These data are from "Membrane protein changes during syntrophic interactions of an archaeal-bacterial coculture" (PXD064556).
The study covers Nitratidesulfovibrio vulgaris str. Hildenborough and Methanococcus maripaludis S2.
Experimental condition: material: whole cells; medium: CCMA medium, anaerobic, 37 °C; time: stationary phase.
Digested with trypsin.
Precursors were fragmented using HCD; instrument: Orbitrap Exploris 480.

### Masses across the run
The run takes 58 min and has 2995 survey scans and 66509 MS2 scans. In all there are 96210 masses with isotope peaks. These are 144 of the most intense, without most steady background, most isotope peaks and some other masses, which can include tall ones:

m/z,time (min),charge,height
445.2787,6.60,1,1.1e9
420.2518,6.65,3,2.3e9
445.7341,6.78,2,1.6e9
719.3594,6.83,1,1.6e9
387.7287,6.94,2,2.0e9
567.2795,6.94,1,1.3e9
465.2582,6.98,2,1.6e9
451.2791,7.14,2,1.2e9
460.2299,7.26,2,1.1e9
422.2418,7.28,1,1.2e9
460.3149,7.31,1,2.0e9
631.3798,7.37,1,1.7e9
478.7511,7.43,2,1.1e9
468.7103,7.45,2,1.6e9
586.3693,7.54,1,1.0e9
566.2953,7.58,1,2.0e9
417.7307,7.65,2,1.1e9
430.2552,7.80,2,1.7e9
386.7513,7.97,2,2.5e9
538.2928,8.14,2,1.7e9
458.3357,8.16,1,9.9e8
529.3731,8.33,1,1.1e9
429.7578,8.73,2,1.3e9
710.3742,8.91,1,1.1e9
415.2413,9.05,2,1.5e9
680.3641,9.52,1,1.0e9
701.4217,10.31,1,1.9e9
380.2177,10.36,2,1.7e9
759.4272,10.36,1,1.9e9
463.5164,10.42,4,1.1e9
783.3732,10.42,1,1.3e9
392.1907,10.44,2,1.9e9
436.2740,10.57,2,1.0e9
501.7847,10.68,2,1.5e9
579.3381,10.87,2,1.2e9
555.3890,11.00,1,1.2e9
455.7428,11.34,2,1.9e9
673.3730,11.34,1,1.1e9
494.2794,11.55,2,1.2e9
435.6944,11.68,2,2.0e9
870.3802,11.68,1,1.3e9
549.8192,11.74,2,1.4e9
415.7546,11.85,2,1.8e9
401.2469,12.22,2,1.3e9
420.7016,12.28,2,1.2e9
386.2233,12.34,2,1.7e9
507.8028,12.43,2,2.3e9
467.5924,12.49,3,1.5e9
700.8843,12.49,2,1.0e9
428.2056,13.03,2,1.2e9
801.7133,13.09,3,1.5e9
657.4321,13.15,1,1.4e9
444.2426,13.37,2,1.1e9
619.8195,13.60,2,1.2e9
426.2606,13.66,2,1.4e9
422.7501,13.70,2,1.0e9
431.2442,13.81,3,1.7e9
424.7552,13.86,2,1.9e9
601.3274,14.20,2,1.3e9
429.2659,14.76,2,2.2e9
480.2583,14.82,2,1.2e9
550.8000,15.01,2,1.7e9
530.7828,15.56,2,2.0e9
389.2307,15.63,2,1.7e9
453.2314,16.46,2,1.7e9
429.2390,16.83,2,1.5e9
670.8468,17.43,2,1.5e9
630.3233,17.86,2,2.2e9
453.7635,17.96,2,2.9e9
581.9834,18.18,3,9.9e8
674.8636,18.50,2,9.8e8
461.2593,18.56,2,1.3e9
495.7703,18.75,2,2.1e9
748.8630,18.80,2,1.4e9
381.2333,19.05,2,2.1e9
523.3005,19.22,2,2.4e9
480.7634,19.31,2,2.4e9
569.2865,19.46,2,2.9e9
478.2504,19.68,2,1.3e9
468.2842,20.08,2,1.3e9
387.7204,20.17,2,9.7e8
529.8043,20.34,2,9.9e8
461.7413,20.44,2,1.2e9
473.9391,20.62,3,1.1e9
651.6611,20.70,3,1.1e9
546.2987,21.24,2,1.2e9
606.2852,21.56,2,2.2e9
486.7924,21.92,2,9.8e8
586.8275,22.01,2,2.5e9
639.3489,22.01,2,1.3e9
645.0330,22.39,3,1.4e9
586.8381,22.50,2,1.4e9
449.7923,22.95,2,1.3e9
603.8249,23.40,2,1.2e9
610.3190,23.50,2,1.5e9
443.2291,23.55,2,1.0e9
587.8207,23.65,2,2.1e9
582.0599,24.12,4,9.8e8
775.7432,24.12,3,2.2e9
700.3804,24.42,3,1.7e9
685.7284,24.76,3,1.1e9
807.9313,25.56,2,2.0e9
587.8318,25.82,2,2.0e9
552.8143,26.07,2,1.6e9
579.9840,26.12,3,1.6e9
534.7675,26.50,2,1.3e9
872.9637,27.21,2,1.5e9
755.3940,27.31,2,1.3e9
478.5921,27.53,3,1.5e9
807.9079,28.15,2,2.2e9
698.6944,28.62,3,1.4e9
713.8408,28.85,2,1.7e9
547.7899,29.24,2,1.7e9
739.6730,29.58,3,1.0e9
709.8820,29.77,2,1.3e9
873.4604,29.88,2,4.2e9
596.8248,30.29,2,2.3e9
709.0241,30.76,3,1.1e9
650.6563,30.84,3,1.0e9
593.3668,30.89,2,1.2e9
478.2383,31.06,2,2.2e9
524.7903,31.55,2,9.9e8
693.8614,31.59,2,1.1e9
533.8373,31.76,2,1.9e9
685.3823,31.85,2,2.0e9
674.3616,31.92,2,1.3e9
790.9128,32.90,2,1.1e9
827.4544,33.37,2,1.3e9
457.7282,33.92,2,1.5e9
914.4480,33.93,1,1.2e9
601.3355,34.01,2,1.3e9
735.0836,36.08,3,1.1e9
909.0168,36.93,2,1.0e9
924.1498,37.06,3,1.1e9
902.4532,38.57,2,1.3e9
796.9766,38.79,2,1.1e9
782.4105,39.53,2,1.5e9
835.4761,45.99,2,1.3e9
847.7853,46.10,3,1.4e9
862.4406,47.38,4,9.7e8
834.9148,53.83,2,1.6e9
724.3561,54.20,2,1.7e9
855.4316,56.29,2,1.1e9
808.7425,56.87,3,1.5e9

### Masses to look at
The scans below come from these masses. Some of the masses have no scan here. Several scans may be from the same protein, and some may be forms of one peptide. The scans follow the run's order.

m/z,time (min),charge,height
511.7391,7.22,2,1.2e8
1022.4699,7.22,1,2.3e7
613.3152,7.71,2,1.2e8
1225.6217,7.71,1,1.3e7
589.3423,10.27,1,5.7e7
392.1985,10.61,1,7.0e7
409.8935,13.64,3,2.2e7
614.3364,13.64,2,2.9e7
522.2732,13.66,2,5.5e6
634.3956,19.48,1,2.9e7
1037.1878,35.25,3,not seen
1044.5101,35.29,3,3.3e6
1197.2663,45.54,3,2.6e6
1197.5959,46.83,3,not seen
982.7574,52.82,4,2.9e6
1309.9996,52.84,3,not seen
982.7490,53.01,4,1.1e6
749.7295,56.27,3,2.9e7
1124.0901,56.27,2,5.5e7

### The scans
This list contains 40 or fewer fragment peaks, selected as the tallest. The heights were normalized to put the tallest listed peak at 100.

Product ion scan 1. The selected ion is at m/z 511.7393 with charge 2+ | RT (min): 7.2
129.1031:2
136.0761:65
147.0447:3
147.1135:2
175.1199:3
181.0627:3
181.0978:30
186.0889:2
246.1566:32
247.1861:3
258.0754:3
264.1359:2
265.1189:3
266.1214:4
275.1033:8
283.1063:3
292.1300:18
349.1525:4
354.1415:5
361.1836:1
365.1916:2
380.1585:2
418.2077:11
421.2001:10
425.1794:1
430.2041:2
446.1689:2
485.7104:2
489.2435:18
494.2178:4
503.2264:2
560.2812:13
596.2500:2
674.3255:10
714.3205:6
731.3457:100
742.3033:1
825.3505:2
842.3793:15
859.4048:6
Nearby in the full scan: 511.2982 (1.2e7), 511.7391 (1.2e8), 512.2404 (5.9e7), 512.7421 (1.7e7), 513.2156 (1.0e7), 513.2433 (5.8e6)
Peak annotations:
ion	m/z
y1	175.1199
y2	246.1566
y3	361.1836
y4	418.2077
y5	489.2435
y6	560.2812
y7	674.3255
y8	731.3457
y9	859.4048
y9²⁺	430.2041
b2	292.1300
b3	349.1525
y8-NH3	714.3205
y9-NH3	842.3793
y9-H2O²⁺	421.2001
b2-NH3	275.1033
b4-NH3	446.1689
a2	264.1359
prec-NH3²⁺	503.2264
internal QG	186.0889
immonium Y	136.0761
Putative peptide: YQGNAAGDAR, probability 99%

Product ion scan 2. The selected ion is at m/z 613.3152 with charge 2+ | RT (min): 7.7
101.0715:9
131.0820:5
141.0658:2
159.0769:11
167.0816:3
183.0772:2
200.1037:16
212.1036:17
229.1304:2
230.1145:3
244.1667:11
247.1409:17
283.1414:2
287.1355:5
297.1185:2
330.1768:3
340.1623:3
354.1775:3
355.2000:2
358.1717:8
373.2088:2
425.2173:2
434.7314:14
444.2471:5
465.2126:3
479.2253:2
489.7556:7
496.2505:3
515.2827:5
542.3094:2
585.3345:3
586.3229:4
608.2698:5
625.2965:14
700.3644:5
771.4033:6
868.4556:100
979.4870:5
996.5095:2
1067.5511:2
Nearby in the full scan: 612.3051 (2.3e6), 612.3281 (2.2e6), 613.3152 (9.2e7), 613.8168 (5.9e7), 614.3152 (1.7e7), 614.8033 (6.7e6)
Peak annotations:
ion	m/z
y2	244.1667
y3	373.2088
y4	444.2471
y5	515.2827
y6	586.3229
y7	700.3644
y8	771.4033
y9	868.4556
y9²⁺	434.7314
y10	996.5095
y11	1067.5511
b2	159.0769
b3	230.1145
b4	358.1717
y3-H2O	355.2000
y10-NH3	979.4870
y10-H2O²⁺	489.7556
b2-H2O	141.0658
b3-H2O	212.1036
b4-H2O	340.1623
a2	131.0820
a4	330.1768
internal AQ	200.1037
internal PAN	283.1414
internal SAQ	287.1355
internal PANA	354.1775
internal PANAA	425.2173
internal PANAAA	496.2505
immonium Q	101.0715
Putative peptide: ASAQPANAAAEPK, probability 99%

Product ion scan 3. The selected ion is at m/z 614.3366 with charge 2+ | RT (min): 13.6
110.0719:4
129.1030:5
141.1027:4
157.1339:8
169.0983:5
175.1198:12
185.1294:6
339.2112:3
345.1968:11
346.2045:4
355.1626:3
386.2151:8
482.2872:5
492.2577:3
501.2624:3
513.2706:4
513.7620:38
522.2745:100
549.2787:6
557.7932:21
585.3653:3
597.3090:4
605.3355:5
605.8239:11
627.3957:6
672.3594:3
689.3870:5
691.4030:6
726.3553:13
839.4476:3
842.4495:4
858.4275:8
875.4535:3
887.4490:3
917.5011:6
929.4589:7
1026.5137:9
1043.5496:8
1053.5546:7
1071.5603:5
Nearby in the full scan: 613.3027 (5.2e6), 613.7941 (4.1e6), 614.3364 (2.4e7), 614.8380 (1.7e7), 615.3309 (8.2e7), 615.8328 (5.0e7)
Peak annotations:
ion	m/z
y1	175.1198
y3	386.2151
y5	689.3870
y5²⁺	345.1968
y7	875.4535
y9	1043.5496
y9²⁺	522.2745
y10²⁺	557.7932
b2	185.1294
b8	842.4495
b10	1053.5546
y5-NH3	672.3594
y7-NH3	858.4275
y8-NH3	929.4589
y9-NH3	1026.5137
y9-H2O²⁺	513.2706
y9-NH3²⁺	513.7620
y10-NH3²⁺	549.2787
a2	157.1339
prec-H2O²⁺	605.3355
prec-NH3²⁺	605.8239
internal AP-CO	141.1027
internal AP	169.0983
internal PAGE	355.1626
Putative peptide: LAPAGEFRPNR, probability 99%

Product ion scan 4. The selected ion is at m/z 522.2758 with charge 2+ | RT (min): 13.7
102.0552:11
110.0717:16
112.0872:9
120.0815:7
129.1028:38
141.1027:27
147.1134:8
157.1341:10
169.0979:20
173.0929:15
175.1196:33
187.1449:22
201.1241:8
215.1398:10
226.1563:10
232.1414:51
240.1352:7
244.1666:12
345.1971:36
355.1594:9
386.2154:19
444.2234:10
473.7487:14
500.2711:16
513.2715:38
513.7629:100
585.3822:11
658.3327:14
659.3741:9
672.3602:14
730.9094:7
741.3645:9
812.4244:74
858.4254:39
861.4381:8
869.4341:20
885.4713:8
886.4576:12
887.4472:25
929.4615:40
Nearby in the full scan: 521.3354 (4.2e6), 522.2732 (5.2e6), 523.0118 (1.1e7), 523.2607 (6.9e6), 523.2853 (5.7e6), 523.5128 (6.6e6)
Relative to scan 3, this peptide measures about 184.12 Da lighter. The two peak together, so the shorter may have broken off the longer in the ion source. The peaks in common include scan 3's y1, y3 and y5²⁺. Moved by the same mass: that scan's b8 to 658.3327 (b6 here), b10 to 869.4341 (b8 here).
Peak annotations:
ion	m/z
y1	175.1196
y3	386.2154
y5²⁺	345.1971
y8²⁺	473.7487
b2	169.0979
b4	355.1594
b6	658.3327
b8	869.4341
y5-NH3	672.3602
y7-NH3	858.4254
y8-NH3	929.4615
a2	141.1027
prec-H2O²⁺	513.2715
prec-NH3²⁺	513.7629
immonium E	102.0552
immonium R-NH3	112.0872
immonium F	120.0815
Putative peptide: PAGEFRPNR, probability 98%

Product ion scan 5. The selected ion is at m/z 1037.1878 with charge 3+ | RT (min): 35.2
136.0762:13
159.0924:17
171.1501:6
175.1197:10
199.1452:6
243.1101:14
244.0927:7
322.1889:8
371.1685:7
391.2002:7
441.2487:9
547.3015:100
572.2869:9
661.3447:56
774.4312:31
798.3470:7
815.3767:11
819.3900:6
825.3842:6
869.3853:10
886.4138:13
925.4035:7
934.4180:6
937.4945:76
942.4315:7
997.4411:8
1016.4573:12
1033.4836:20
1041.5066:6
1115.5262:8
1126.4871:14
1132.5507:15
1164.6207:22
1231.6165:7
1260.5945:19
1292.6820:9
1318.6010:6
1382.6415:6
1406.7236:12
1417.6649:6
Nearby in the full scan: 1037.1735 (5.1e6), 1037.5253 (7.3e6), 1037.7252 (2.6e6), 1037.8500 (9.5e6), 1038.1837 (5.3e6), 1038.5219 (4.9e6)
Peak annotations:
ion	m/z
y1	175.1197
y2	322.1889
y4	547.3015
y5	661.3447
y6	774.4312
y7	937.4945
y9	1164.6207
y10	1292.6820
y11	1406.7236
b2	199.1452
b4	441.2487
b5	572.2869
b7	815.3767
b8	886.4138
b9	1033.4836
b10	1132.5507
b11	1231.6165
b7-NH3	798.3470
b8-NH3	869.3853
b9-NH3	1016.4573
b10-NH3	1115.5262
a2	171.1501
internal NQ	243.1101
internal NE	244.0927
internal QNQ	371.1685
internal QVY	391.2002
immonium Y	136.0762
Putative peptide: VVNQMNEAFVVNETQNQQVYLNPQFR, probability 99%

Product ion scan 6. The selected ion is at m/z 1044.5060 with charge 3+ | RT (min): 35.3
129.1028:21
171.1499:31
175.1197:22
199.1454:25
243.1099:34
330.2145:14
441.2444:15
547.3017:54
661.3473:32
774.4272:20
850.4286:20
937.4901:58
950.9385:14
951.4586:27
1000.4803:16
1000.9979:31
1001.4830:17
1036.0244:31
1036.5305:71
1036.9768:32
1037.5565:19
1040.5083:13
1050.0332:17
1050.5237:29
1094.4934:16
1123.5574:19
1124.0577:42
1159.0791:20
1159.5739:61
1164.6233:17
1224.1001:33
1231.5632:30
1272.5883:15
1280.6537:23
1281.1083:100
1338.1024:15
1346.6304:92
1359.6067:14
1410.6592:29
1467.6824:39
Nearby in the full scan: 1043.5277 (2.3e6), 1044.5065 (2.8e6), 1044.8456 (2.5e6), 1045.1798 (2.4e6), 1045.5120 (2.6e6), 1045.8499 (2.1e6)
Against scan 5, the neutral mass is about 21.95 Da heavier. Shared peaks include scan 5's b2, b4, y1, y4, y5, y6, y7 and y9.
Peak annotations:
ion	m/z
y1	175.1197
y4	547.3017
y5	661.3473
y6	774.4272
y7	937.4901
y9	1164.6233
y15²⁺	950.9385
y16²⁺	1000.4803
y17²⁺	1050.0332
y18²⁺	1123.5574
y19²⁺	1159.0791
b2	199.1454
b4	441.2444
a2	171.1499
y18²⁺ M+1	1124.0577
Putative peptide: VVNQMNEAFVVNETQNQQVYLNPQFR and a sodium ion in place of a proton (+21.982 Da), position not fixed by the fragments, probability 90%

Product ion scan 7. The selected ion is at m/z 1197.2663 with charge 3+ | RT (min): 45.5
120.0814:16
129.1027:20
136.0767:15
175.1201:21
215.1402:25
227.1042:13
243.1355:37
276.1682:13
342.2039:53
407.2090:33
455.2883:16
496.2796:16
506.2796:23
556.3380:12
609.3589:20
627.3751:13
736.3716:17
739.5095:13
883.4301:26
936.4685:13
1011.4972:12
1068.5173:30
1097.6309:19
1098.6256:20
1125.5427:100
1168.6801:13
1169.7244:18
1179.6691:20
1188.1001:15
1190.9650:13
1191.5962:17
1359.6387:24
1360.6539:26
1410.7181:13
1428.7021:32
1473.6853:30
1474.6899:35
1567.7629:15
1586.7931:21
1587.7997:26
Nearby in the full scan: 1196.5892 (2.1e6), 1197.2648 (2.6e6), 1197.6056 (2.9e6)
Peak annotations:
ion	m/z
y1	175.1201
y2	276.1682
y3	407.2090
y4	506.2796
y6	736.3716
y8	1011.4972
y9	1068.5173
y10	1125.5427
y12	1359.6387
y13	1473.6853
b2	243.1355
b3	342.2039
b4	455.2883
b5	556.3380
b6	627.3751
b6-H2O	609.3589
b13-H2O	1410.7181
b21-NH3²⁺	1188.1001
a2	215.1402
internal EP	227.1042
immonium F	120.0814
immonium Y	136.0767
y13 M+1	1474.6899
Putative peptide: EIVITAVDEKSNEPESFILNYAGGQFTEVMTR selected as M+2, probability 85%; alternatively EIVITAVDEKSNEPESFILN[+0.9840]YAGGQFTEVMTR selected as M+1, probability 5%
Deamidation and a 13C precursor both add about 1 Da.

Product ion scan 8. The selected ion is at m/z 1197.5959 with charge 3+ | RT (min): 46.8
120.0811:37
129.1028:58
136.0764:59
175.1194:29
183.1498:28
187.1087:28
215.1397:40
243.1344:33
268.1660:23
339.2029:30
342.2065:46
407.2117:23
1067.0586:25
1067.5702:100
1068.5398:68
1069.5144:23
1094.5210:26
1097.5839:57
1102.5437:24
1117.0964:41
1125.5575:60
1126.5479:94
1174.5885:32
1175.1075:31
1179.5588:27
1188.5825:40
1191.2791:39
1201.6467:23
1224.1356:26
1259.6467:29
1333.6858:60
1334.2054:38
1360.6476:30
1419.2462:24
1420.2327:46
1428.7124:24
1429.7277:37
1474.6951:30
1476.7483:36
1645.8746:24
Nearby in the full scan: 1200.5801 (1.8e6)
Peak annotations:
ion	m/z
y1	175.1194
y3	407.2117
y9	1068.5398
y10	1125.5575
y13	1474.6951
b2	243.1344
b3	342.2065
b13	1428.7124
y11-NH3	1179.5588
b21-NH3²⁺	1188.5825
a2	215.1397
immonium F	120.0811
immonium Y	136.0764
b13 M+1	1429.7277
Putative peptide: EIVITAVDEKSNEPESFILN[+0.9840]YAGGQFTEVMTR selected as M+2, probability 40%; alternatively EIVITAVDEKSN[+0.9840]EPESFILNYAGGQFTEVMTR selected as M+2, probability 15%

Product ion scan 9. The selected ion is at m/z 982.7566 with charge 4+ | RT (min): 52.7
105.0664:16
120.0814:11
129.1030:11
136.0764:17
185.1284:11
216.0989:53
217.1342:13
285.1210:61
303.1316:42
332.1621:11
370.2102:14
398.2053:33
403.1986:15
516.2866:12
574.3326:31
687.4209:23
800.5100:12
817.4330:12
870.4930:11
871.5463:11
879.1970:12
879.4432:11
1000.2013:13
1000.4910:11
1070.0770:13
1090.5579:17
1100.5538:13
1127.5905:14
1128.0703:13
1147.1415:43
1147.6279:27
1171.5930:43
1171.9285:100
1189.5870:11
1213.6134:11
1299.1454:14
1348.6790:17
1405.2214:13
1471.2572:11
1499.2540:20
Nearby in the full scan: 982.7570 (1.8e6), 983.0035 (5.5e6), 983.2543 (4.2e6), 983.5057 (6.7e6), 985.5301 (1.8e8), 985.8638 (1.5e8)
Peak annotations:
ion	m/z
y7	870.4930
y9	1100.5538
y10	1213.6134
y19²⁺	1070.0770
y20²⁺	1127.5905
y23²⁺	1299.1454
y24²⁺	1348.6790
y25²⁺	1405.2214
y27²⁺	1499.2540
y32³⁺	1171.5930
b2	216.0989
b3	303.1316
b3-H2O	285.1210
b4-H2O	398.2053
internal AL	185.1284
internal PFS	332.1621
internal PFSA	403.1986
internal PFSAL	516.2866
immonium F	120.0814
immonium Y	136.0764
y32³⁺ M+1	1171.9285
Putative peptide: SQSLPFSALGMLVEDVDGDGKNEVLLLDDKAVYAYR, probability 90%

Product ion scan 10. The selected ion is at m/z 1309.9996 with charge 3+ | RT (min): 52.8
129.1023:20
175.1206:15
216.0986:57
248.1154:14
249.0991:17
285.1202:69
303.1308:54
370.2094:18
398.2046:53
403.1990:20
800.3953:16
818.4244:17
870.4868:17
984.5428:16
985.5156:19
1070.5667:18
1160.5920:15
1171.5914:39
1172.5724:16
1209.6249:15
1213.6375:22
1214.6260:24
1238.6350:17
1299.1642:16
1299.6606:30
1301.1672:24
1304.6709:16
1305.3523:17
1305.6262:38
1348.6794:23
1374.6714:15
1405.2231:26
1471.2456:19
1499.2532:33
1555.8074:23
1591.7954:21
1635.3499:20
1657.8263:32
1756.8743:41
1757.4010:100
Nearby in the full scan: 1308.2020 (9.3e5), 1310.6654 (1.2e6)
The same neutral mass as scan 9, in a different charge state and at about the same time. Recurring here: scan 9's b2, b3, y7, y10, y24²⁺, y25²⁺ and y27²⁺.
Peak annotations:
ion	m/z
y1	175.1206
y7	870.4868
y8	985.5156
y10	1213.6375
y24²⁺	1348.6794
y25²⁺	1405.2231
y27²⁺	1499.2532
y28²⁺	1555.8074
b2	216.0986
b3	303.1308
b3-H2O	285.1202
b4-H2O	398.2046
b8-H2O	800.3953
b12-H2O	1214.6260
b16-NH3	1657.8263
internal PFSA	403.1990
Putative peptide: SQSLPFSALGMLVEDVDGDGKNEVLLLDDKAVYAYR, probability 90%

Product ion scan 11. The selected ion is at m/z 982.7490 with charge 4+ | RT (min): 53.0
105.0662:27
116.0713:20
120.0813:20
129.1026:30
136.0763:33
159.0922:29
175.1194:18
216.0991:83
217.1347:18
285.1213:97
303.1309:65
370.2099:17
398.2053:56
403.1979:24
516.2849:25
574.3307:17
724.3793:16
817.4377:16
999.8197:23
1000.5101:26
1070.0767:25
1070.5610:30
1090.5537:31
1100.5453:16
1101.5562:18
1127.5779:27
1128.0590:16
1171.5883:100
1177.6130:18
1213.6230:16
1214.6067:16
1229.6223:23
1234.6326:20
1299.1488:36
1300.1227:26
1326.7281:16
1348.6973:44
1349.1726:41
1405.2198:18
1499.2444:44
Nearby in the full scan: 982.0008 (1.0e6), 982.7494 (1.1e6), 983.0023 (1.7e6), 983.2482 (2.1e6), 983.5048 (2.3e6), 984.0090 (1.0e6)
The same neutral mass as scan 10, at another charge and at about the same time. Recurring here: scan 10's b2, b3, y1, y10, y24²⁺, y25²⁺ and y27²⁺.
Peak annotations:
ion	m/z
y1	175.1194
y9	1100.5453
y10	1213.6230
y11	1326.7281
y19²⁺	1070.0767
y20²⁺	1127.5779
y22²⁺	1234.6326
y23²⁺	1299.1488
y24²⁺	1348.6973
y25²⁺	1405.2198
y27²⁺	1499.2444
y27³⁺	999.8197
y32³⁺	1171.5883
b2	216.0991
b3	303.1309
b3-H2O	285.1213
b4-H2O	398.2053
b11-H2O	1101.5562
b12-H2O	1214.6067
b26-H2O²⁺	1349.1726
internal PFSA	403.1979
internal PFSAL	516.2849
immonium F	120.0813
immonium Y	136.0763
Putative peptide: SQSLPFSALGMLVEDVDGDGKNEVLLLDDKAVYAYR, probability 90%

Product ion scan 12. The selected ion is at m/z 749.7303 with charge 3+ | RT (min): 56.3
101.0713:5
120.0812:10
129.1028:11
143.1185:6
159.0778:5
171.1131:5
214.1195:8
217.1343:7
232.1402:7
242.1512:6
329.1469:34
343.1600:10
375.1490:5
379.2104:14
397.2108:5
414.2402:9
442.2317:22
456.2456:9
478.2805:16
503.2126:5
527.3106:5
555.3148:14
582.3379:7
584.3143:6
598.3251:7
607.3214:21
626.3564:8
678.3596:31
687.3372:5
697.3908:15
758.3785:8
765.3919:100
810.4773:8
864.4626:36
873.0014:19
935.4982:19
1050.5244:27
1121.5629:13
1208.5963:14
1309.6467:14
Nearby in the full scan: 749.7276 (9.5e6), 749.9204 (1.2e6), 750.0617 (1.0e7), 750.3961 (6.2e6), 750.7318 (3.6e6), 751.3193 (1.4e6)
Peak annotations:
ion	m/z
y2	232.1402
y3	379.2104
y4	478.2805
y5	607.3214
y6	678.3596
y7	765.3919
y8	864.4626
y9	935.4982
y10	1050.5244
y11	1121.5629
y12	1208.5963
y13	1309.6467
b2	214.1195
b3	329.1469
b4	442.2317
b5	555.3148
b6	626.3564
b7	697.3908
b8	810.4773
internal AV-CO	143.1185
internal SA	159.0778
internal AV	171.1131
internal LQ	242.1512
internal NDL	343.1600
internal NDLI	456.2456
immonium Q	101.0713
immonium F	120.0812
Putative peptide: VNDLIAALQTSADAVSAEVFGR, probability 99%

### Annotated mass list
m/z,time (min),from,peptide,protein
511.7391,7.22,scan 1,YQGNAAGDAR,FG-GAP repeat protein (Q725K4)
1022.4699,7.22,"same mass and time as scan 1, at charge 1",YQGNAAGDAR,FG-GAP repeat protein (Q725K4)
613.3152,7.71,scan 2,ASAQPANAAAEPK,FG-GAP repeat protein (Q725K4)
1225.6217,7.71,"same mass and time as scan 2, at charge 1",ASAQPANAAAEPK,FG-GAP repeat protein (Q725K4)
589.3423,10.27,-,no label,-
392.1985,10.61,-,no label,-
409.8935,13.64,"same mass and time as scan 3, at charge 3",LAPAGEFRPNR,FG-GAP repeat protein (Q725K4)
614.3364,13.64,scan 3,LAPAGEFRPNR,FG-GAP repeat protein (Q725K4)
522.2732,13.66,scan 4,PAGEFRPNR,FG-GAP repeat protein (Q725K4)
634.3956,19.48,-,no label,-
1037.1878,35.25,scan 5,VVNQMNEAFVVNETQNQQVYLNPQFR,FG-GAP repeat protein (Q725K4)
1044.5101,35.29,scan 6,"VVNQMNEAFVVNETQNQQVYLNPQFR, carrying a sodium ion in place of a proton (+21.982 Da) at an undetermined site",FG-GAP repeat protein (Q725K4)
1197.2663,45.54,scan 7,EIVITAVDEKSNEPESFILNYAGGQFTEVMTR selected as M+2,FG-GAP repeat protein (Q725K4)
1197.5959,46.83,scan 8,EIVITAVDEKSNEPESFILN[+0.9840]YAGGQFTEVMTR selected as M+2 (only a guess),"FG-GAP repeat protein (Q725K4), if the peptide is right"
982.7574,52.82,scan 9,SQSLPFSALGMLVEDVDGDGKNEVLLLDDKAVYAYR,FG-GAP repeat protein (Q725K4)
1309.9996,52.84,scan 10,SQSLPFSALGMLVEDVDGDGKNEVLLLDDKAVYAYR,FG-GAP repeat protein (Q725K4)
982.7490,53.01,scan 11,SQSLPFSALGMLVEDVDGDGKNEVLLLDDKAVYAYR,FG-GAP repeat protein (Q725K4)
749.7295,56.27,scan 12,VNDLIAALQTSADAVSAEVFGR,FG-GAP repeat protein (Q725K4)
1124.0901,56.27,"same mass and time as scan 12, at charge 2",VNDLIAALQTSADAVSAEVFGR,FG-GAP repeat protein (Q725K4)

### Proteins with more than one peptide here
- Scans 1, 2, 3, 4, 5, 6, 7, 9, 10, 11 and 12: 8 peptides of FG-GAP repeat protein (DVU_3190, Q725K4, Nitratidesulfovibrio vulgaris). These scans cover residues 129-199, 202-237, 243-253 and 272-303 of its 555 residues. Scan 8 may belong here too.